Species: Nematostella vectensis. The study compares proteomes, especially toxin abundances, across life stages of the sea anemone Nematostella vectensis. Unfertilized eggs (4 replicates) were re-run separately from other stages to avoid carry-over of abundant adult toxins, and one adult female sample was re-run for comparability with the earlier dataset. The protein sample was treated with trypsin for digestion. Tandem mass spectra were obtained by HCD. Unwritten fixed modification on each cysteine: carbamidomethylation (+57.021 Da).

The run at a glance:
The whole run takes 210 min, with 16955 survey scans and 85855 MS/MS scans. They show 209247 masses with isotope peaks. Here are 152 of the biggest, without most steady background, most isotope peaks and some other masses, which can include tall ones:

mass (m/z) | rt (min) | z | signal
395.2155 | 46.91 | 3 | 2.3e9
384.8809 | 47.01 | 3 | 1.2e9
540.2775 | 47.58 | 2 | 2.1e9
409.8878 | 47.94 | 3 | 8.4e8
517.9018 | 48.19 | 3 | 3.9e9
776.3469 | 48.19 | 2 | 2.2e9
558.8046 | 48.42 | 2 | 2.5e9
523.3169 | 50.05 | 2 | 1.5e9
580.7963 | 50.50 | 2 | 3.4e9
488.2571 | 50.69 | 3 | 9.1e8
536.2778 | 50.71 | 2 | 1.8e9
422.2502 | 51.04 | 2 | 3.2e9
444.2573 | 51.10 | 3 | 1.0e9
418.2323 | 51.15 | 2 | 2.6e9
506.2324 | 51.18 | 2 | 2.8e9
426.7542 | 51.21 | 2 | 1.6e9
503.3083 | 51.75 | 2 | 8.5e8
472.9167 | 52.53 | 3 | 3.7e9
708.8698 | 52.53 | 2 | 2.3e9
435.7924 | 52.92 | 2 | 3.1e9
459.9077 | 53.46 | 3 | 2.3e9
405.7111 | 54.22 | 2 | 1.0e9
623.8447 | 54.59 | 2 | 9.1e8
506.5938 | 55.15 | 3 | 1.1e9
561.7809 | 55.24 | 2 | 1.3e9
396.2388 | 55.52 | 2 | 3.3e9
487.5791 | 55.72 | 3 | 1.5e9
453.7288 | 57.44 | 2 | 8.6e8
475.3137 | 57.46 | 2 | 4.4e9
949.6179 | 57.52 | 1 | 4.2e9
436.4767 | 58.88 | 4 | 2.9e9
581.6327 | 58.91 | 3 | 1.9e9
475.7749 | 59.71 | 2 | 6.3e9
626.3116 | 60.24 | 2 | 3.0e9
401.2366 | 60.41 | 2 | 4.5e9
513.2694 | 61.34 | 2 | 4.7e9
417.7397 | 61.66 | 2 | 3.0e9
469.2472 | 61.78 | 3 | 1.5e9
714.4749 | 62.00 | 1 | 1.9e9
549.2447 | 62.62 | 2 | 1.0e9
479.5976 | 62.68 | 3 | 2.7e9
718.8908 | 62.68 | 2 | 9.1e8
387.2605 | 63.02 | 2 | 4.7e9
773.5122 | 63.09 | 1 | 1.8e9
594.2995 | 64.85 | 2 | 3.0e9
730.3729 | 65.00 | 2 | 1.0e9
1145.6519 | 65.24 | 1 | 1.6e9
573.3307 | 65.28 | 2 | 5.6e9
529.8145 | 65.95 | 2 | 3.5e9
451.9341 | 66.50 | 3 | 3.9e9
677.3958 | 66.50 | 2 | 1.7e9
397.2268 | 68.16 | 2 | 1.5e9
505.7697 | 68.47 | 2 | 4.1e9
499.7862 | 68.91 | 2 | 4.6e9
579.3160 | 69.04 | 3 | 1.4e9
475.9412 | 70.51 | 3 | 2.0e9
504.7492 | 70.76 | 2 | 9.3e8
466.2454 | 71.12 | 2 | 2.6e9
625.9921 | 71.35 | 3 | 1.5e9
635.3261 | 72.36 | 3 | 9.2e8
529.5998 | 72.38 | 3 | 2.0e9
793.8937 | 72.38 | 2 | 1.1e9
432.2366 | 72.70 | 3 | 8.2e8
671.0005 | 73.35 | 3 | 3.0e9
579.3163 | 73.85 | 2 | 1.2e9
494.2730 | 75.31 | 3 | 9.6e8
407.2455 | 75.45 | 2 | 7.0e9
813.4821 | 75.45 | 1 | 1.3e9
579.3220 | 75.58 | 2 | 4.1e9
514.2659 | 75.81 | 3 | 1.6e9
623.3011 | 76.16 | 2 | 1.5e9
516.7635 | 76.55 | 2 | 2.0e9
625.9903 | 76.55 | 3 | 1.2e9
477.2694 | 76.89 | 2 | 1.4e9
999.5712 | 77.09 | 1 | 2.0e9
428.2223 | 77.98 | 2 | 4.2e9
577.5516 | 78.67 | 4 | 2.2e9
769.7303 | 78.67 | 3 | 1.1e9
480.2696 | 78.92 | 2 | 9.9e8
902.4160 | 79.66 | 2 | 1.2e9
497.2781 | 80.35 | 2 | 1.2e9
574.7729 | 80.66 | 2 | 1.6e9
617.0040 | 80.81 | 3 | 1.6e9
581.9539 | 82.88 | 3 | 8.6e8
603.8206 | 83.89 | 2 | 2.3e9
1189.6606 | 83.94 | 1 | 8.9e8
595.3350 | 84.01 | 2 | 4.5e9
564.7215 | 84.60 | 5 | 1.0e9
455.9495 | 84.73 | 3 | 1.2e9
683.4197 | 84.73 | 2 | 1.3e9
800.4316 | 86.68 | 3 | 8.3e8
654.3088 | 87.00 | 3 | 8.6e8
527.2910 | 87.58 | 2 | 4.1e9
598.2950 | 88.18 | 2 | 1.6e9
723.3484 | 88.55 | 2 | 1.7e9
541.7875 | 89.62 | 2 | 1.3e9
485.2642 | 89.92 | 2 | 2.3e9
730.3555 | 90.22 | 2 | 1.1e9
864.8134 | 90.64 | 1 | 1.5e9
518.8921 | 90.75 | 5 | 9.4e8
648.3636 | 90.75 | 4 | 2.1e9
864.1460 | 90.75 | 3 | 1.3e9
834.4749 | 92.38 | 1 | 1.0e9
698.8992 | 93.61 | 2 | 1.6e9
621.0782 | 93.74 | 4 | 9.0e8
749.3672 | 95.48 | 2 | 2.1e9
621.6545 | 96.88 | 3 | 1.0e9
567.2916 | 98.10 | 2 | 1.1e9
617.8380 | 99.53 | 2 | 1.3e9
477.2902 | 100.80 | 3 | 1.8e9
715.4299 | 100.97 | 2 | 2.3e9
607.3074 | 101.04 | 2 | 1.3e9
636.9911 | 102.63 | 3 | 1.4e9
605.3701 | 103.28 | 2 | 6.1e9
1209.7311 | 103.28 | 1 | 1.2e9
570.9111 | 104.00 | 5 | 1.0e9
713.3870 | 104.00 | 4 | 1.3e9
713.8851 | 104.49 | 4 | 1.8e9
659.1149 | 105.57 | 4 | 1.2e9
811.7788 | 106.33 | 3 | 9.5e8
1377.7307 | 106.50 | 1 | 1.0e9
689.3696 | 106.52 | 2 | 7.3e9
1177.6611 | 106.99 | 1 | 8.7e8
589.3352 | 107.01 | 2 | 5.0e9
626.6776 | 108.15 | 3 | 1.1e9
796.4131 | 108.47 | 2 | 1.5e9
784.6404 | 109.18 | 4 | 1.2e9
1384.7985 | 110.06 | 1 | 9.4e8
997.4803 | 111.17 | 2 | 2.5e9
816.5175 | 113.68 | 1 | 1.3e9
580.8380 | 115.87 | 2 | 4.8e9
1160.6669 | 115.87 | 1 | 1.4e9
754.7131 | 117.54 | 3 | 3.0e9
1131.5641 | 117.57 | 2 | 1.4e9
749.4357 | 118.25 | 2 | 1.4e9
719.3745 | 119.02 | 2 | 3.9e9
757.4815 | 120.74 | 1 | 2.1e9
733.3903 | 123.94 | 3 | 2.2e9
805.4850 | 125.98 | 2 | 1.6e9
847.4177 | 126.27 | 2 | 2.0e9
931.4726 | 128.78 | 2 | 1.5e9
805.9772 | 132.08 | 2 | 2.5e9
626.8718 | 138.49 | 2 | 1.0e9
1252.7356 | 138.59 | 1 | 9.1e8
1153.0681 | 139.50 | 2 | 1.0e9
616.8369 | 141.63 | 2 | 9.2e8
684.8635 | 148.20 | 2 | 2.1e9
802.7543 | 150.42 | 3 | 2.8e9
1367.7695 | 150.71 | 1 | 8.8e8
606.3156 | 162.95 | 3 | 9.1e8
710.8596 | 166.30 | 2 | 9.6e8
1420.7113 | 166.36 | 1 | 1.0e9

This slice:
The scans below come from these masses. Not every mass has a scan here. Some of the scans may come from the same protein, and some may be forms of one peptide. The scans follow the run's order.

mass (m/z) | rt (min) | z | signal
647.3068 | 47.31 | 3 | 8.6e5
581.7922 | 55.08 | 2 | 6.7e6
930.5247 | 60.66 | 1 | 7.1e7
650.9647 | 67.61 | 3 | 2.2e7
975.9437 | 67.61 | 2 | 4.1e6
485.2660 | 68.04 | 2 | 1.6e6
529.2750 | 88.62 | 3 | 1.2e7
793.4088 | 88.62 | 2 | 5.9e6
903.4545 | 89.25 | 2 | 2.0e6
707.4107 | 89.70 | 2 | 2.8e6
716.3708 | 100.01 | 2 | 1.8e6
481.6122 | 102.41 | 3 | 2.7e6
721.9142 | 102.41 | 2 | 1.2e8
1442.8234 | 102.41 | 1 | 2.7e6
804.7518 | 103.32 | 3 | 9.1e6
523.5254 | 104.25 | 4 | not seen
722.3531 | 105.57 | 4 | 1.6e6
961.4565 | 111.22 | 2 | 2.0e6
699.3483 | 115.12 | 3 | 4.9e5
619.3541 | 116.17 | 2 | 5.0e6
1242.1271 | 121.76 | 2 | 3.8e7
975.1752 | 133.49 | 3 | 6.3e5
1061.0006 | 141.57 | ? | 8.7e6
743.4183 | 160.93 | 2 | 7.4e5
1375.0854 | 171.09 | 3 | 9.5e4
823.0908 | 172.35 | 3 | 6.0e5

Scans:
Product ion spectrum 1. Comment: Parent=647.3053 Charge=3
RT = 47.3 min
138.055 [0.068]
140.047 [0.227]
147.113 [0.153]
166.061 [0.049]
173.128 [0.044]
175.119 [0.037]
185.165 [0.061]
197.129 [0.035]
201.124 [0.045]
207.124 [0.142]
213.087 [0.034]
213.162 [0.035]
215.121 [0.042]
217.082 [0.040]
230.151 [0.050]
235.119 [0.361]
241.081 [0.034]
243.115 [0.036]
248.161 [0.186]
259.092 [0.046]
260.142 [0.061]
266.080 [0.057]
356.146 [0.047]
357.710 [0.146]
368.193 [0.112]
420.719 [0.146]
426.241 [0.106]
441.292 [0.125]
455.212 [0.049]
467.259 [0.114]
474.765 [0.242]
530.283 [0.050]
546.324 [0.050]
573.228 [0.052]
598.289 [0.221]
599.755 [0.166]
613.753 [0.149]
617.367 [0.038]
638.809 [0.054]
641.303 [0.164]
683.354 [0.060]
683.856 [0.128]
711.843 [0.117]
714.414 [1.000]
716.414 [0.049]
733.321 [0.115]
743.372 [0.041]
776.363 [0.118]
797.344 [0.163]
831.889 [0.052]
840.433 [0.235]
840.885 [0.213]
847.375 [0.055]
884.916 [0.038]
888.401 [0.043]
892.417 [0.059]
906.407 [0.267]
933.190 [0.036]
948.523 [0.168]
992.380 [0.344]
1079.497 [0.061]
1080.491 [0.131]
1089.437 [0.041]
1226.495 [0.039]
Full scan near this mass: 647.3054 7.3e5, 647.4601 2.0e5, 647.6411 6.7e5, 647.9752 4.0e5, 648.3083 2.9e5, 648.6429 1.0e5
Peptide call: KMEEESEEPHPAAQVTK
Estimated probability: 99%
Not ruled out: n/a
Fragment annotation:
- y1, 147.11
- y2, 248.16
- y5, 546.32
- y6, 617.37
- y7, 714.41
- y7^2, 357.71
- y8^2, 426.24
- y9, 948.52
- y9^2, 474.77
- y13^2, 711.84
- y14^2, 776.36
- y15^2, 840.89
- y16^2, 906.41
- b2, 260.14
- b8, 992.38
- b9, 1089.44
- b10, 1226.50
- b10^2, 613.75
- b13^2, 733.32
- b14^2, 797.34
- y2-H2O, 230.15
- y10-H2O^2, 530.28
- y12-NH3^2, 638.81
- y15-H2O^2, 831.89
- b2-NH3, 243.12
- b16-H2O^2, 888.40
- parent-H2O^3, 641.30
- int(VT-CO), 173.13
- int(VT), 201.12
- int(PH-CO), 207.12
- int(ES), 217.08
- int(PH), 235.12
- int(EE-H2O), 241.08
- int(EE), 259.09
- int(EEP), 356.15
- int(PAAQ), 368.19
- int(PAAQV), 467.26

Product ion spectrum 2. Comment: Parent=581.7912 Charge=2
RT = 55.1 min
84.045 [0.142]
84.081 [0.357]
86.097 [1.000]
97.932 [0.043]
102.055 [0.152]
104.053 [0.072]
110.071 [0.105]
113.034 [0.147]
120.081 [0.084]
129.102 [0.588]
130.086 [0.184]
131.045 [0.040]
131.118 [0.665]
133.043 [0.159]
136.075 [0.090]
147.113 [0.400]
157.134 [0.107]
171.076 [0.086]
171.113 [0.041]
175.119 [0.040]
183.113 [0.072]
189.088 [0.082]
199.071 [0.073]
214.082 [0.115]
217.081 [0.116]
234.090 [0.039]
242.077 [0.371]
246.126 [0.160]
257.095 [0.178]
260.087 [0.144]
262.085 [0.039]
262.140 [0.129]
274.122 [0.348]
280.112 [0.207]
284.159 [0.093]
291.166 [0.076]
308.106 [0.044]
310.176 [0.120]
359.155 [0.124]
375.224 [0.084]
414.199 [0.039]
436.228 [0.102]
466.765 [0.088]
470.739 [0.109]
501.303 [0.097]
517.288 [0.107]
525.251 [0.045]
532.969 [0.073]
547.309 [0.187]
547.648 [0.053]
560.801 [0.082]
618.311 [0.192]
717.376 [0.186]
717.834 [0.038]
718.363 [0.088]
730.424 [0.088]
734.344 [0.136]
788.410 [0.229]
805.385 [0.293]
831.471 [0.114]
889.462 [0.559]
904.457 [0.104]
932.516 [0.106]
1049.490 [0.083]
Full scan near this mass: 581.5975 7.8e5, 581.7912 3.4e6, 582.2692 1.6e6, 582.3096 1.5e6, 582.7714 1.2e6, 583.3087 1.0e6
Peptide call: LCTAVNEIDK
Estimated probability: 99%
Not ruled out: n/a
Fragment annotation:
- y1, 147.11
- y2, 262.14
- y3, 375.22
- y5, 618.31
- y6, 717.38
- y7, 788.41
- y8, 889.46
- y9, 1049.49
- y9^2, 525.25
- b2, 274.12
- y1-H2O, 129.10
- y1-NH3, 130.09
- y8-H2O^2, 436.23
- a2, 246.13
- int(AVNE), 414.20
- imm E-H2O, 84.05
- imm K-NH3, 84.08
- imm L/I, 86.10
- imm E, 102.06
- imm C(cam), 133.04

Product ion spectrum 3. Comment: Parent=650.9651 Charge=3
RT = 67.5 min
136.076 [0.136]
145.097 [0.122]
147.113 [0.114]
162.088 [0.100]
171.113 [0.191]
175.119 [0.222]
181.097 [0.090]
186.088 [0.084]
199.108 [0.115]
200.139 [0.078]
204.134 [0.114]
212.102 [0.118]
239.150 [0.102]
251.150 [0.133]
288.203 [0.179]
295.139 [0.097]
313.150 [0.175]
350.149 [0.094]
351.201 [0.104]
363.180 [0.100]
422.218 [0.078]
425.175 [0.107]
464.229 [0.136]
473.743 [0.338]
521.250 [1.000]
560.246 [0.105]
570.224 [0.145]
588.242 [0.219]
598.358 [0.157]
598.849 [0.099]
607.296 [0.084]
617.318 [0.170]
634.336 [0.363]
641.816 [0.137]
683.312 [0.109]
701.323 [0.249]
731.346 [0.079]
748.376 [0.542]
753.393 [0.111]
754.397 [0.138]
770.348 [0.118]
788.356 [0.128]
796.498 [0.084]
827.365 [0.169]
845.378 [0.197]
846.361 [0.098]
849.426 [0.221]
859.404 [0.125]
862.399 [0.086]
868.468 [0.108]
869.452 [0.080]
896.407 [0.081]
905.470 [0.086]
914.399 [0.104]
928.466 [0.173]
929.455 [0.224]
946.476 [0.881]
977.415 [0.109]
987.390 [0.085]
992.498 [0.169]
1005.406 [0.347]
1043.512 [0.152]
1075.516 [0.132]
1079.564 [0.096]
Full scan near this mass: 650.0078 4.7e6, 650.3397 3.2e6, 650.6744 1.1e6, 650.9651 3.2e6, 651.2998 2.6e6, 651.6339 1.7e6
Peptide call: ETHGYLSGCPTNLGTGMR
Estimated probability: 99%
Not ruled out: n/a
Fragment annotation:
- y1, 175.12
- y3, 363.18
- y4, 464.23
- y5, 521.25
- y6, 634.34
- y7, 748.38
- y8, 849.43
- y9, 946.48
- y9^2, 473.74
- b4, 425.18
- b5, 588.24
- b6, 701.32
- b7, 788.36
- b8, 845.38
- b9, 1005.41
- y7-NH3, 731.35
- y9-H2O, 928.47
- y9-NH3, 929.46
- b3-H2O, 350.15
- b5-H2O, 570.22
- b6-H2O, 683.31
- b7-H2O, 770.35
- b8-H2O, 827.37
- b9-H2O, 987.39
- a5, 560.25
- a9, 977.42
- int(LG), 171.11
- int(PT-H2O), 181.10
- int(PT), 199.11
- int(PTN-H2O), 295.14
- int(PTN), 313.15
- imm Y, 136.08

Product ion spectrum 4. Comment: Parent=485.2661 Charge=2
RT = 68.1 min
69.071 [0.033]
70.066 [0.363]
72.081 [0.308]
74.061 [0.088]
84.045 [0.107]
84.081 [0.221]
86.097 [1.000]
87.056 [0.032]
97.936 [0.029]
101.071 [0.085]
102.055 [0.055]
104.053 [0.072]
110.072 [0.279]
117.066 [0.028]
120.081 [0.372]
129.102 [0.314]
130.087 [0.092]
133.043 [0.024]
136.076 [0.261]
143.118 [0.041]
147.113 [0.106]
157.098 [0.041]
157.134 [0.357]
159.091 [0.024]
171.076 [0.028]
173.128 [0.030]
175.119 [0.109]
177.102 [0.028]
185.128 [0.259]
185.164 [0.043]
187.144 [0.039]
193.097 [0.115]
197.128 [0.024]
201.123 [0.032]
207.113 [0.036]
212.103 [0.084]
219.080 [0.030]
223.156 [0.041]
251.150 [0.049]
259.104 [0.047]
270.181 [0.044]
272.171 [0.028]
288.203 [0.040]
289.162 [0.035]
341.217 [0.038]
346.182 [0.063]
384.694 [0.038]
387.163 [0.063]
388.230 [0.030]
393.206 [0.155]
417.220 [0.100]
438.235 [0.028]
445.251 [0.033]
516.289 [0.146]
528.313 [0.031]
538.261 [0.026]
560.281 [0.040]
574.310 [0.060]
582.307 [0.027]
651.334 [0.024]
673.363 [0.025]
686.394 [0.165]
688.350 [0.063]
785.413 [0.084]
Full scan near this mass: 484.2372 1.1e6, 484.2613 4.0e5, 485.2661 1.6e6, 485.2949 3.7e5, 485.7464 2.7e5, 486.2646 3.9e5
Peptide call: AIPNWVNR
Estimated probability: 99%
Not ruled out: n/a
Fragment annotation:
- y1, 175.12
- y2, 289.16
- y3, 388.23
- y4, 574.31
- y5, 688.35
- y6^2, 393.21
- b2, 185.13
- b5, 582.31
- y6-NH3^2, 384.69
- a2, 157.13
- int(PN), 212.10
- imm P, 70.07
- imm V, 72.08
- imm L/I, 86.10
- imm N, 87.06
- imm W, 159.09

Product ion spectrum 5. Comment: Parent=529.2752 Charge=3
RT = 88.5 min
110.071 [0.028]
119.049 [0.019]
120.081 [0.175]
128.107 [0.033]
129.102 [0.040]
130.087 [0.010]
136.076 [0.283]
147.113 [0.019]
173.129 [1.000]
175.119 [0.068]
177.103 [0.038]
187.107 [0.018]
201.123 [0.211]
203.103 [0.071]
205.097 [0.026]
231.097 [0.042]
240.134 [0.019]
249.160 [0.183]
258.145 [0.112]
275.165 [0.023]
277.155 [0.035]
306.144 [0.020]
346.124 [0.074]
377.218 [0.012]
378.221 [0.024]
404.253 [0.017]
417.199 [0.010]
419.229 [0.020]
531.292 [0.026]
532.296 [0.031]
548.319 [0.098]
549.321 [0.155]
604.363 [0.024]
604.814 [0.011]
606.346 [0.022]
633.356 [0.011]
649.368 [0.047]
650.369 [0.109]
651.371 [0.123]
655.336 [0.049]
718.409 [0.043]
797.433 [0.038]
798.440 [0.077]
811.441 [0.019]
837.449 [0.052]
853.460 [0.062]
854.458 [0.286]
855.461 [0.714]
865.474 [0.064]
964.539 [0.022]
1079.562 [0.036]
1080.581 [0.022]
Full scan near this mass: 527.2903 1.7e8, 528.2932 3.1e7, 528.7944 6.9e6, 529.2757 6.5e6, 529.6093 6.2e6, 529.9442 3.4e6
Peptide call: YLTEDVFNSLKEK
Estimated probability: 99%
Not ruled out: n/a
Fragment annotation:
- y1, 147.11
- y3, 404.25
- y5, 604.36
- y6, 718.41
- y7, 865.47
- y8, 964.54
- y9, 1079.56
- y10^2, 604.81
- y11^2, 655.34
- b2, 277.16
- y1-H2O, 129.10
- y1-NH3, 130.09
- y2-H2O, 258.15
- y9-H2O^2, 531.29
- a2, 249.16
- int(TED), 346.12
- imm F, 120.08
- imm Y, 136.08

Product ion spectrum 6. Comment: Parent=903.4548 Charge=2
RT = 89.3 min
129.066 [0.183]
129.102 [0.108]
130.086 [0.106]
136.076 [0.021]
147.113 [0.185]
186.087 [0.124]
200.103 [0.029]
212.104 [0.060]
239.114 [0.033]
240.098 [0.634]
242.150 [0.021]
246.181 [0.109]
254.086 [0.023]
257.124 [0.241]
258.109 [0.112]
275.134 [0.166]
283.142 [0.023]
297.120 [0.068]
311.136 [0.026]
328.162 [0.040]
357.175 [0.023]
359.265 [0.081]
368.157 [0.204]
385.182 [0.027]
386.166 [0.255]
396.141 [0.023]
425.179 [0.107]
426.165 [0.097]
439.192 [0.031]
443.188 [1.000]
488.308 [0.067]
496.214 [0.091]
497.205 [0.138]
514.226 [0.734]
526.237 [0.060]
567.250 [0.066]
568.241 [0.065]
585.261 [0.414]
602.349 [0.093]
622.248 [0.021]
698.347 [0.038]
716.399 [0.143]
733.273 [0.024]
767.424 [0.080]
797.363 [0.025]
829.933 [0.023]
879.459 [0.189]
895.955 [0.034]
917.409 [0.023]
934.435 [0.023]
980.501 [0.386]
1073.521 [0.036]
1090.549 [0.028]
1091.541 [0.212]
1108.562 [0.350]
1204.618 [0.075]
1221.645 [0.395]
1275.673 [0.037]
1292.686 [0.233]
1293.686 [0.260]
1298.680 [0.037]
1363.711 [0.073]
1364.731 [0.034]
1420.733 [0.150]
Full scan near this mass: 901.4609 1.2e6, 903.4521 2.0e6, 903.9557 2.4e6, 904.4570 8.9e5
Peptide call: (ac)-SQQGAALQTYNNELVK
Estimated probability: 99%
Not ruled out: n/a
Fragment annotation:
- y1, 147.11
- y2, 246.18
- y3, 359.27
- y4, 488.31
- y5, 602.35
- y6, 716.40
- y7, 879.46
- y8, 980.50
- y9, 1108.56
- y10, 1221.65
- y11, 1292.69
- y12, 1363.71
- y13, 1420.73
- b2, 258.11
- b3, 386.17
- b4, 443.19
- b5, 514.23
- b6, 585.26
- b7, 698.35
- y1-H2O, 129.10
- y1-NH3, 130.09
- y9-H2O, 1090.55
- y9-NH3, 1091.54
- y10-NH3, 1204.62
- y15-H2O^2, 829.93
- b2-H2O, 240.10
- b3-H2O, 368.16
- b4-H2O, 425.18
- b4-NH3, 426.17
- b5-H2O, 496.21
- b5-NH3, 497.21
- b6-H2O, 567.25
- b6-NH3, 568.24
- int(GA), 129.07
- int(QG), 186.09
- int(GAA), 200.10
- int(LQ), 242.15
- int(QQ), 257.12
- int(QGAA), 328.16
- int(NEL), 357.18
- int(QQGA), 385.18
- imm Y, 136.08
- y11 isotope, 1293.69

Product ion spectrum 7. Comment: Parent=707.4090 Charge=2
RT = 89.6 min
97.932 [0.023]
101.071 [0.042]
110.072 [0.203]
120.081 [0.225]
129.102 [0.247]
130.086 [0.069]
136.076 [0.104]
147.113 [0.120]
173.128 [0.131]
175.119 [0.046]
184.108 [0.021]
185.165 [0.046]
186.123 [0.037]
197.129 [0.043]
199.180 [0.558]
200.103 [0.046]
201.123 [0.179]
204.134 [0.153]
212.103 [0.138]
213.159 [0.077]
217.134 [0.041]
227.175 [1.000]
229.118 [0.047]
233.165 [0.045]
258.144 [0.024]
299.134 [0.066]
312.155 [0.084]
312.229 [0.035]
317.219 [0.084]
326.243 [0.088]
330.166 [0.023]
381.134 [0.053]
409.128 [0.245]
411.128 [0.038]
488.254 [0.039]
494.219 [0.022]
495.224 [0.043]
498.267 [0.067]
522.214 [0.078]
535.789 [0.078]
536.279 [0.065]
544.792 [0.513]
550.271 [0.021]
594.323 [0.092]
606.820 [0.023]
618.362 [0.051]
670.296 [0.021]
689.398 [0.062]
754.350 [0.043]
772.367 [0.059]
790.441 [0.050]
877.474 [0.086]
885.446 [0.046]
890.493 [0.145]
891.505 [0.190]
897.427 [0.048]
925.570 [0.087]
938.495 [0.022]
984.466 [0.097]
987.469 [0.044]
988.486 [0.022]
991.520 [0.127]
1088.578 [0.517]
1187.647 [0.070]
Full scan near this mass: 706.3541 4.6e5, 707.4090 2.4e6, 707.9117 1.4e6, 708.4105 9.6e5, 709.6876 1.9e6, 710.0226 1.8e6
Peptide call: IIVPNSTAGMIIGK
Estimated probability: 99%
Not ruled out: n/a
Fragment annotation:
- y1, 147.11
- y2, 204.13
- y3, 317.22
- y6, 618.36
- y7, 689.40
- y8, 790.44
- y9, 877.47
- y10, 991.52
- y11, 1088.58
- y11^2, 544.79
- y12, 1187.65
- y12^2, 594.32
- b2, 227.18
- b3, 326.24
- y1-H2O, 129.10
- y1-NH3, 130.09
- y2-H2O, 186.12
- y11-H2O^2, 535.79
- y11-NH3^2, 536.28
- a2, 199.18
- int(PN-CO), 184.11
- int(IV-CO), 185.17
- int(VP), 197.13
- int(PN), 212.10
- int(IV), 213.16
- int(PNS), 299.13

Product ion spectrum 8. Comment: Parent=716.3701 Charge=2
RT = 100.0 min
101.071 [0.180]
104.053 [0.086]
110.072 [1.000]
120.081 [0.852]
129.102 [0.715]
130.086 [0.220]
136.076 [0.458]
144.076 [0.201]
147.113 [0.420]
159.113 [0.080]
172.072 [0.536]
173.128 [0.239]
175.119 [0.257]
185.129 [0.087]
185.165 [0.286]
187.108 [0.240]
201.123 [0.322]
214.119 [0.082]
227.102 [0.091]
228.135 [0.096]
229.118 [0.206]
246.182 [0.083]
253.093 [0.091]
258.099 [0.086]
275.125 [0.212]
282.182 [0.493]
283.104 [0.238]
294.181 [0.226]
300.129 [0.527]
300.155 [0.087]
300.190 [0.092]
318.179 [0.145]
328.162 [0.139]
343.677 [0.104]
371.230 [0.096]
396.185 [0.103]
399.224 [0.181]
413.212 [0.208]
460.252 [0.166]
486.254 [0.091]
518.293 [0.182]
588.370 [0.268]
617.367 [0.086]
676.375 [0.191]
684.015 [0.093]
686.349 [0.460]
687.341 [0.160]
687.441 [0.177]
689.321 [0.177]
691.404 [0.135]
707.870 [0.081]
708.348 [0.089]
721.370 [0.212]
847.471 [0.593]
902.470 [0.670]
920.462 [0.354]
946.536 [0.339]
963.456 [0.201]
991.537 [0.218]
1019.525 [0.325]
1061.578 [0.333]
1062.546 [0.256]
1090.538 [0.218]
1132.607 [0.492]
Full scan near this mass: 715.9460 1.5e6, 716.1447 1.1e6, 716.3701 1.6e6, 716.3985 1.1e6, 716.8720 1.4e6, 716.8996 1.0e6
Peptide call: (carb)-QQLVNDHFLFK
Estimated probability: 90%
Not ruled out: n/a
Fragment annotation:
- y1, 147.11
- y2, 294.18
- y5, 691.40
- y7, 920.46
- y8, 1019.53
- y9, 1132.61
- b1, 172.07
- b2, 300.13
- b3, 413.21
- y1-H2O, 129.10
- y1-NH3, 130.09
- b2-NH3, 283.10
- b3-NH3, 396.19
- a1, 144.08
- parent-NH3^2, 707.87
- imm Q, 101.07
- imm H, 110.07
- imm F, 120.08

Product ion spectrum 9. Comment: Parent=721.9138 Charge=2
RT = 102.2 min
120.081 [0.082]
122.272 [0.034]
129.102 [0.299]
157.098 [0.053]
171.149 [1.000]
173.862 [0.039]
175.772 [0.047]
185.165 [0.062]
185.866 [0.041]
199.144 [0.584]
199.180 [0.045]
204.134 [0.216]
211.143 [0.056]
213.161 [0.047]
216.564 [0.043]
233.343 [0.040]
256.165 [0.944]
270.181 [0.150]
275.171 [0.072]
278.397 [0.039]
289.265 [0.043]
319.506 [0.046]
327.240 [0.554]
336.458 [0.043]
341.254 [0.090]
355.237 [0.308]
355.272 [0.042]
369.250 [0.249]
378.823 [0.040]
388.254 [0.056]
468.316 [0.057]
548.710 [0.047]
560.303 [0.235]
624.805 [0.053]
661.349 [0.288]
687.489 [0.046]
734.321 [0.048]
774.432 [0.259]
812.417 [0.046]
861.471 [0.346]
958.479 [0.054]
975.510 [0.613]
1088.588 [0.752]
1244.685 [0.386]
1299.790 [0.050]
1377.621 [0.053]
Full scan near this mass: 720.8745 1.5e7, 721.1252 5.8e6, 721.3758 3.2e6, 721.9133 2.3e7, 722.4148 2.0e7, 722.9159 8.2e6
Peptide call: VVGVLNSLTGDLAGK
Estimated probability: 99%
Not ruled out: n/a
Fragment annotation:
- y2, 204.13
- y3, 275.17
- y4, 388.25
- y6, 560.30
- y7, 661.35
- y8, 774.43
- y9, 861.47
- y10, 975.51
- y11, 1088.59
- y13, 1244.69
- b2, 199.14
- b3, 256.17
- b4, 355.24
- b5, 468.32
- y1-H2O, 129.10
- y10-NH3, 958.48
- a2, 171.15
- a4, 327.24
- int(VG), 157.10
- int(VL-CO), 185.17
- int(VL), 213.16
- int(GVL), 270.18
- int(VGVL), 369.25

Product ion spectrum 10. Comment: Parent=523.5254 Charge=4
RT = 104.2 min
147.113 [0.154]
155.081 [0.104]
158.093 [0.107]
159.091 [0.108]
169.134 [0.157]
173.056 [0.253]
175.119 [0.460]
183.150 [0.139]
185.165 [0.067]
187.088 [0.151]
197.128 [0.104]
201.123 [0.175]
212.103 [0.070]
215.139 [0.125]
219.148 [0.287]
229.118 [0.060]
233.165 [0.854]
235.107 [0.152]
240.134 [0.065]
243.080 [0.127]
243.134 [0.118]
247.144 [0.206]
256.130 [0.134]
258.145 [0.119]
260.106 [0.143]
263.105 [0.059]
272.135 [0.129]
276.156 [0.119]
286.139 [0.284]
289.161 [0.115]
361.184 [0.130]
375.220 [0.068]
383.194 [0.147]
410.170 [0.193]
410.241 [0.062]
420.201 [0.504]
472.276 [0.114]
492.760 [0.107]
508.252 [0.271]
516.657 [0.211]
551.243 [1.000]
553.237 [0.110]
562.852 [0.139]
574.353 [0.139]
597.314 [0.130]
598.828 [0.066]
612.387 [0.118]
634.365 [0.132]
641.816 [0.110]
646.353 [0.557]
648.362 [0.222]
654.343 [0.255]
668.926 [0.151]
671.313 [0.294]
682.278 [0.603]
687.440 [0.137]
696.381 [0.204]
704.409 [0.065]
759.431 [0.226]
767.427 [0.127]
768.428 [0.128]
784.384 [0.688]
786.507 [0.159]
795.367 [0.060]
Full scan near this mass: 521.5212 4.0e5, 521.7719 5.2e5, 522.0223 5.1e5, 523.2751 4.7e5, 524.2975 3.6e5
Peptide call: unassigned

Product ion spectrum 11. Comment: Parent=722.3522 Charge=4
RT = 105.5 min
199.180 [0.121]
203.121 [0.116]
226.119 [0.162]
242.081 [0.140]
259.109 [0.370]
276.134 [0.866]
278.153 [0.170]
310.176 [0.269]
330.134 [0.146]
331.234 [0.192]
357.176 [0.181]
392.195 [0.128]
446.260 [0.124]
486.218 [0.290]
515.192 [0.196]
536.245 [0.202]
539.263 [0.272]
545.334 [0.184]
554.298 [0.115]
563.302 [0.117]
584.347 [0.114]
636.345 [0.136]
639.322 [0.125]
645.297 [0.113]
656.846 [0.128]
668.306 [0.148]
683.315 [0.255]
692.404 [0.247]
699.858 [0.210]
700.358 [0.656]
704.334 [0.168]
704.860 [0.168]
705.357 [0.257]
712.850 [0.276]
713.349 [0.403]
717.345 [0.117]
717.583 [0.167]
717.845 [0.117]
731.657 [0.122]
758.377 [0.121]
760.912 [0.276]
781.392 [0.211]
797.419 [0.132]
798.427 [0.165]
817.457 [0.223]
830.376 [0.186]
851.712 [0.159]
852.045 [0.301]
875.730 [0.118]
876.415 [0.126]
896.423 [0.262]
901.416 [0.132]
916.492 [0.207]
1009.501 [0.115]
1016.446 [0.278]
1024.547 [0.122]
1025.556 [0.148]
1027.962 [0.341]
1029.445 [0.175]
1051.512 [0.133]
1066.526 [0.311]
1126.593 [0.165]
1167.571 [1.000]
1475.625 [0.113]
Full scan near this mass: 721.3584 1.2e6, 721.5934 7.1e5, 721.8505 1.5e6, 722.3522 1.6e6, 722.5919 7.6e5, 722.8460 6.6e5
Peptide call: TRYDFFADCEGLHGASLNHFVDALK as its M+3 isotope
Estimated probability: 90%
Not ruled out: n/a
Fragment annotation:
- y3, 331.23
- y4, 446.26
- y5, 545.33
- y6, 692.40
- y12^2, 636.35
- y13^2, 704.86
- b4, 536.25
- b5, 683.32
- b6, 830.38
- b7, 901.42
- b8, 1016.45
- b12, 1475.63
- b18^2, 1027.96
- b22^3, 851.71
- y10-NH3, 1126.59
- y10-H2O^2, 563.30
- parent-NH3^4, 717.35
- y13^2 isotope, 705.36
- b22^3 isotope, 852.05

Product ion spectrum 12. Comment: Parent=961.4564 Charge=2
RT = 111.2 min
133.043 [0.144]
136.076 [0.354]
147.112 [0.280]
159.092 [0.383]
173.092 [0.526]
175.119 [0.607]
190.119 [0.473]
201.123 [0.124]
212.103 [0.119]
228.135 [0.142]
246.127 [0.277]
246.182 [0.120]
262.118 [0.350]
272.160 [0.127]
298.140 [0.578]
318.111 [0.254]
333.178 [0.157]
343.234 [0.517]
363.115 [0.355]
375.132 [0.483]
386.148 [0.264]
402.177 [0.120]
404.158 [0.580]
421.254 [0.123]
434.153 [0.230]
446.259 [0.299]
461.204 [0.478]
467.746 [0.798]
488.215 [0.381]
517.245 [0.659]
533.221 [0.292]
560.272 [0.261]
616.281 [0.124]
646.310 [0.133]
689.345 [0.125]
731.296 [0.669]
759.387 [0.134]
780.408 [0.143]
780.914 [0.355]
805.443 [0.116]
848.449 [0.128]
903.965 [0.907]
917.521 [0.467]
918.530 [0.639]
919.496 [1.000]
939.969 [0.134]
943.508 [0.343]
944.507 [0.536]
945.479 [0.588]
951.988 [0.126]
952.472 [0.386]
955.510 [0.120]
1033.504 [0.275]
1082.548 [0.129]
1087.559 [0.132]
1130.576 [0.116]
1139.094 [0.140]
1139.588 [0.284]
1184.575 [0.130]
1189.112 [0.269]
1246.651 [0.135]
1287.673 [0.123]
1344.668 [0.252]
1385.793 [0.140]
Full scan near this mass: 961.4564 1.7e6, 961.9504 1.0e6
Peptide call: unknown

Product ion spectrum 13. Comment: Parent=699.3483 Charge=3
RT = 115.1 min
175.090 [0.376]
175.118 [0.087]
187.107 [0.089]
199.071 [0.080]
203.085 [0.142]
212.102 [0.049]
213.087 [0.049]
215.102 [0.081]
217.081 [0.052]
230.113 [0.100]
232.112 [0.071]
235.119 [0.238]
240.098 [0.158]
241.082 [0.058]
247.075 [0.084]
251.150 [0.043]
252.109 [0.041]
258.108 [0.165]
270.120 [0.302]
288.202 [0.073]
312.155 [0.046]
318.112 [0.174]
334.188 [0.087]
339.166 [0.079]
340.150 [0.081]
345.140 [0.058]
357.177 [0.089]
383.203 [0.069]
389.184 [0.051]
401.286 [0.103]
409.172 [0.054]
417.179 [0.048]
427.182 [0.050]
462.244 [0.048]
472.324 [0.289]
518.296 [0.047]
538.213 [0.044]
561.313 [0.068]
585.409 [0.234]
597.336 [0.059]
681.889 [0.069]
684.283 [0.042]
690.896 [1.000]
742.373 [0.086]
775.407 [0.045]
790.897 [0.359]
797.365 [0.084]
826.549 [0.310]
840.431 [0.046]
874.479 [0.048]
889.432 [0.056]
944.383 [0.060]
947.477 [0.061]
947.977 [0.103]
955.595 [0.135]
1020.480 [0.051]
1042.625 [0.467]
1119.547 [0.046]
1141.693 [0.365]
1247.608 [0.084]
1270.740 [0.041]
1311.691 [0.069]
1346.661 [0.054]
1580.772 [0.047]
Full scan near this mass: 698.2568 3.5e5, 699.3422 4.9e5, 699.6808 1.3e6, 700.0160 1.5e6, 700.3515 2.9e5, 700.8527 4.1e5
Peptide call: no confident match

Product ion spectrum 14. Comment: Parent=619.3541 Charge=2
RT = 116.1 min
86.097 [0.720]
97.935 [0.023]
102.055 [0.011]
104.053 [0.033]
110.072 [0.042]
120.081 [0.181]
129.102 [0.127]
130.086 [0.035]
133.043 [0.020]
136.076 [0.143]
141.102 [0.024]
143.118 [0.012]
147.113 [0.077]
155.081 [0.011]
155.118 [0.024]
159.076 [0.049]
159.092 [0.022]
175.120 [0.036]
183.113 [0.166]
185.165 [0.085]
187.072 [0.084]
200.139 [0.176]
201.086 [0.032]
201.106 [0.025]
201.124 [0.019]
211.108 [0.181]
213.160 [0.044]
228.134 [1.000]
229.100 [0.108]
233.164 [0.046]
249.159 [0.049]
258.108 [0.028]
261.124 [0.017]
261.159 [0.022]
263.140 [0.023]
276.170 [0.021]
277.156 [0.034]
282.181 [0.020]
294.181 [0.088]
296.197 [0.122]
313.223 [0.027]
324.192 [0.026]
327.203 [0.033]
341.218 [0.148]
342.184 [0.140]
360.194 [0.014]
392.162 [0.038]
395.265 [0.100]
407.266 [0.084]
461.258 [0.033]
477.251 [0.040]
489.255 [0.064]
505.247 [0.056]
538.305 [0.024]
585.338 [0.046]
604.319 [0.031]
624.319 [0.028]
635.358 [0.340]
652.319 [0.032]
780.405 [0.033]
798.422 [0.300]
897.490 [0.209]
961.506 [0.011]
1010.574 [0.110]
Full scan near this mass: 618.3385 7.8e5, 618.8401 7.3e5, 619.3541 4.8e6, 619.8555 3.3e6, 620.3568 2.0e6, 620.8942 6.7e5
Peptide call: LNIVYPMLFK
Estimated probability: 99%
Not ruled out: n/a
Fragment annotation:
- y1, 147.11
- y2, 294.18
- y3, 407.27
- y4, 538.31
- y5, 635.36
- y6, 798.42
- y7, 897.49
- y8, 1010.57
- b2, 228.13
- b3, 341.22
- y1-H2O, 129.10
- y1-NH3, 130.09
- y2-H2O, 276.17
- y2-NH3, 277.16
- b2-NH3, 211.11
- b3-NH3, 324.19
- b5-H2O, 585.34
- a2, 200.14
- a3, 313.22
- int(IV-CO), 185.17
- int(PM-CO), 201.11
- int(IV), 213.16
- int(PM), 229.10
- int(LF-CO), 233.16
- int(YP), 261.12
- int(LF), 261.16
- int(VY), 263.14
- int(NIV), 327.20
- int(PML), 342.18
- int(VYP), 360.19
- int(YPM), 392.16
- int(PMLF), 489.26
- int(YPML), 505.25
- imm L/I, 86.10
- imm M, 104.05
- imm F, 120.08
- imm Y, 136.08

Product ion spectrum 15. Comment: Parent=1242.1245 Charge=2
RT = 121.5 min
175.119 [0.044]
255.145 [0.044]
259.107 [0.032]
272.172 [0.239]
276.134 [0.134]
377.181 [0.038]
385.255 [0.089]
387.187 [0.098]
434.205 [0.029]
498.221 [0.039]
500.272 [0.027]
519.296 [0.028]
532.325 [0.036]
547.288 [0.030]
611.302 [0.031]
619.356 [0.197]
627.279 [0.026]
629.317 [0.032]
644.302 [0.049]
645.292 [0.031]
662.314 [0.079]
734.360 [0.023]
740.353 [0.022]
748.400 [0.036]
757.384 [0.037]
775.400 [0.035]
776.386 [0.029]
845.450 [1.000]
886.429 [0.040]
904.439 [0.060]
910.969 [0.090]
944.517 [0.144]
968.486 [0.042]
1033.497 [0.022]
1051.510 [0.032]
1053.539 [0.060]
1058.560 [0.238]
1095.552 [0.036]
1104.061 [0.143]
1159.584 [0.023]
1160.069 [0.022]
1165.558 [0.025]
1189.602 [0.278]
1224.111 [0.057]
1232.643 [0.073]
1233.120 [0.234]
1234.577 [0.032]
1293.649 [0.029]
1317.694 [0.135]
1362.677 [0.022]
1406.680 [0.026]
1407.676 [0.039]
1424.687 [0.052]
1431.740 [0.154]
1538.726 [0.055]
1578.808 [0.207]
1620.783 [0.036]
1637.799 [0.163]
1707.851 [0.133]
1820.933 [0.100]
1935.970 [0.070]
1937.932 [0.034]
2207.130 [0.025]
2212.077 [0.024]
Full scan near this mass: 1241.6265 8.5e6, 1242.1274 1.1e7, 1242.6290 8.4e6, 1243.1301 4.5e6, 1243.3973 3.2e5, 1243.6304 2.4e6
Peptide call: no peptide assigned

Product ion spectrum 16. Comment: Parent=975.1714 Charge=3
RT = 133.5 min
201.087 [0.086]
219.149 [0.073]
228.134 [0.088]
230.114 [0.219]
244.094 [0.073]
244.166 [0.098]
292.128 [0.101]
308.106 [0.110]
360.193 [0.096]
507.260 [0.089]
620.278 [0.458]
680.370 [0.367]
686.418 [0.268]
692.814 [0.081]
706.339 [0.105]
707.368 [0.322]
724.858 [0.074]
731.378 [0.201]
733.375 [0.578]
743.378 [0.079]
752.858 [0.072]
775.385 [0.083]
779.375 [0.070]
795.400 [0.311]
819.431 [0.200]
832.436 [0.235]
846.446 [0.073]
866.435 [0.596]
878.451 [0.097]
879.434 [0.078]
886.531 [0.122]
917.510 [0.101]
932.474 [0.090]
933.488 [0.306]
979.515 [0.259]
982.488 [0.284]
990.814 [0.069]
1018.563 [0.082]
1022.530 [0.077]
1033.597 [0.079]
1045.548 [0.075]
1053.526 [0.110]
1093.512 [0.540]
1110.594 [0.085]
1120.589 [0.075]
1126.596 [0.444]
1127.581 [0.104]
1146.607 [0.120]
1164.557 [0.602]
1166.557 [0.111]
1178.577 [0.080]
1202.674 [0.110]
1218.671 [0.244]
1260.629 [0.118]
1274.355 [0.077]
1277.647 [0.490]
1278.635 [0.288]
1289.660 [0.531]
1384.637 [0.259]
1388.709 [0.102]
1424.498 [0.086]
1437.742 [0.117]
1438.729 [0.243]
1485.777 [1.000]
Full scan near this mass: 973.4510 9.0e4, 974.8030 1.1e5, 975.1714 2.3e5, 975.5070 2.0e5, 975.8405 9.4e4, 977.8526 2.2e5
Peptide call: TSVQKYPITQYQPVYFIADSFLSAR as its M+1 isotope
Estimated probability: 90%
Not ruled out: TSVQKYPITQYQ(deam)PVYFIADSFLSAR (5%)
Deamidation and a 13C precursor both add about 1 Da.
Fragment annotation (first sequence):
- y6, 680.37
- y7, 795.40
- y8, 866.44
- y9, 979.52
- y10, 1126.60
- y11, 1289.66
- y12, 1388.71
- y13, 1485.78
- y13^2, 743.38
- b6, 707.37
- b8, 917.51
- b9, 1018.56
- b10, 1146.61
- b12, 1437.74
- int(PVY), 360.19
- int(PVYF), 507.26

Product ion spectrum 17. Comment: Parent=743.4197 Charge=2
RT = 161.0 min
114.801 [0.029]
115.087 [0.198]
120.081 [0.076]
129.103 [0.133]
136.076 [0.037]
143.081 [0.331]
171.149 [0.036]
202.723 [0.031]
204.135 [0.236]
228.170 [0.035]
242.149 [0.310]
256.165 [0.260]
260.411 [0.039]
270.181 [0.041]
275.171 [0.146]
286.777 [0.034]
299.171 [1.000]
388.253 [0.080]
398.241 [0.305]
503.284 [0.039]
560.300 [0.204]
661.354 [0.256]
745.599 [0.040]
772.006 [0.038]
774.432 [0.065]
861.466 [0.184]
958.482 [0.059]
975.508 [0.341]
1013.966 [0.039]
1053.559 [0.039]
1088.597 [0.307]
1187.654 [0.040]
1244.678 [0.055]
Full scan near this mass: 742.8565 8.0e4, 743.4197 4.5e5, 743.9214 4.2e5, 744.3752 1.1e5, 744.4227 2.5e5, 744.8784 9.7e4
Relative to scan 9, the neutral mass is about 43.01 Da heavier. Shared peaks include scan 9's y4, y6, y7, y8, y9, y10, y11 and y13. Moved by the same mass: that scan's b2 to 242.15, b3 to 299.17, b4 to 398.24.
Peptide call: (carb)-VVGVLNSLTGDLAGK
Estimated probability: 85%
Not ruled out: n/a
Fragment annotation:
- y2, 204.14
- y3, 275.17
- y4, 388.25
- y5, 503.28
- y6, 560.30
- y7, 661.35
- y8, 774.43
- y9, 861.47
- y10, 975.51
- y11, 1088.60
- y12, 1187.65
- y13, 1244.68
- b1, 143.08
- b2, 242.15
- b3, 299.17
- b4, 398.24
- y1-H2O, 129.10
- y10-NH3, 958.48
- a1, 115.09
- int(VGV), 256.17
- int(GVL), 270.18

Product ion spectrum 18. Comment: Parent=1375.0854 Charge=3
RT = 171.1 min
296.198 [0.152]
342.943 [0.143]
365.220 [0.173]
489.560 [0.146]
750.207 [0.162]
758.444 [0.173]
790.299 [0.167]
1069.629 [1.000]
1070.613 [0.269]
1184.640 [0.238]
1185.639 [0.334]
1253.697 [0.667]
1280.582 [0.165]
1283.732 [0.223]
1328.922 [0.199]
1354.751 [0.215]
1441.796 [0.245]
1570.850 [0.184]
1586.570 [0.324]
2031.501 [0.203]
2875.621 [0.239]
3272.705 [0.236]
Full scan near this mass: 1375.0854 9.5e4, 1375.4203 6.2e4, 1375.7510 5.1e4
Peptide call: no confident match

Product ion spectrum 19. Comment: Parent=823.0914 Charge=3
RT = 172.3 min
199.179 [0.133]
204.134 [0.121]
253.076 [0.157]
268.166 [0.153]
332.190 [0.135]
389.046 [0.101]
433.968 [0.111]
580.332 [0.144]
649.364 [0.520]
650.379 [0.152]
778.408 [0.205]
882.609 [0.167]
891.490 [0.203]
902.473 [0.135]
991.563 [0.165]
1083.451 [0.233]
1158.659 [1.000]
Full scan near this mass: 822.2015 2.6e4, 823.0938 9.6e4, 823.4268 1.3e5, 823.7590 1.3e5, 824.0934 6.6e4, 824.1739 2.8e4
Peptide call: FLQECEFEIIPAVLEGFLQGK
Estimated probability: 90%
Not ruled out: n/a
Fragment annotation:
- y2, 204.13
- y3, 332.19
- y6, 649.36
- y7, 778.41
- y8, 891.49
- y11, 1158.66
- b8, 1083.45
- int(PAV), 268.17

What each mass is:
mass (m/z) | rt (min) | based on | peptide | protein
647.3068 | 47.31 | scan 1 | KMEEESEEPHPAAQVTK | Ubiquitin fusion degradation protein 1 homolog (A7SET4)
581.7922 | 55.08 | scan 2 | LCTAVNEIDK | Three-domain arginine kinase (I0FXI8)
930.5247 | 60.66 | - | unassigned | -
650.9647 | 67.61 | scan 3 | ETHGYLSGCPTNLGTGMR | Three-domain arginine kinase (I0FXI8)
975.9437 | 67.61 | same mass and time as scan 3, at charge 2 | ETHGYLSGCPTNLGTGMR | Three-domain arginine kinase (I0FXI8)
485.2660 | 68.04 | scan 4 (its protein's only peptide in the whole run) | AIPNWVNR | PPPDE domain-containing protein (A7SVK1) (rests on one peptide)
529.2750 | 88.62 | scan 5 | YLTEDVFNSLKEK | Three-domain arginine kinase (I0FXI8)
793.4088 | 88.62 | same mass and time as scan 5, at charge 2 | YLTEDVFNSLKEK | Three-domain arginine kinase (I0FXI8)
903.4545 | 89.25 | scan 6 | (ac)-SQQGAALQTYNNELVK | Sjoegren syndrome nuclear autoantigen 1 homolog (A7RRH4)
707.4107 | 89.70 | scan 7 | IIVPNSTAGMIIGK | K Homology domain-containing protein (A7SKT2)
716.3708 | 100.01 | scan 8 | (carb)-QQLVNDHFLFK | Three-domain arginine kinase (I0FXI8)
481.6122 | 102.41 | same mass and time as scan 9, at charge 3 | VVGVLNSLTGDLAGK | Three-domain arginine kinase (I0FXI8)
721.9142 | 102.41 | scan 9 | VVGVLNSLTGDLAGK | Three-domain arginine kinase (I0FXI8)
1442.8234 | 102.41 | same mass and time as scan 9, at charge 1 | VVGVLNSLTGDLAGK | Three-domain arginine kinase (I0FXI8)
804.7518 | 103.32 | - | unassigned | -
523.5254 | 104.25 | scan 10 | unassigned | -
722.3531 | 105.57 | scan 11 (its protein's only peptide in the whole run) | TRYDFFADCEGLHGASLNHFVDALK as its M+3 isotope | phenylalanine 4-monooxygenase (A7SX22) (rests on one peptide)
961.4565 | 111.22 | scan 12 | unassigned | -
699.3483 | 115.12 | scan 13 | unassigned | -
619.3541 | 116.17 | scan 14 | LNIVYPMLFK | Ubiquitin fusion degradation protein 1 homolog (A7SET4)
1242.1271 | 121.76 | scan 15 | unassigned | -
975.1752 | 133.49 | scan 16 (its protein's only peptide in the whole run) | TSVQKYPITQYQPVYFIADSFLSAR as its M+1 isotope | phenylalanine 4-monooxygenase (A7SX22) (rests on one peptide)
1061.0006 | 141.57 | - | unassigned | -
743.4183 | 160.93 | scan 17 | (carb)-VVGVLNSLTGDLAGK | Three-domain arginine kinase (I0FXI8)
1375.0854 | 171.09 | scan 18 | unassigned | -
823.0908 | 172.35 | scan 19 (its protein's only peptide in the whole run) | FLQECEFEIIPAVLEGFLQGK | Tim44-like domain-containing protein (A7SUW6) (rests on one peptide)

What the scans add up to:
- Scans 1 and 14: 2 peptides of Ubiquitin fusion degradation protein 1 homolog (NEMVEDRAFT_v1g189007, A7SET4). These scans cover residues 53-62 and 204-220 of its 305 residues.
- Scans 2, 3, 5, 8, 9 and 17: 5 peptides of Three-domain arginine kinase (I0FXI8). These scans cover residues 551-561, 618-627, 754-766, 876-890 and 987-1004 of its 1081 residues.
- Scans 11 and 16: 2 peptides of phenylalanine 4-monooxygenase (NEMVEDRAFT_v1g237576, A7SX22). These scans cover residues 71-95 and 365-389 of its 401 residues.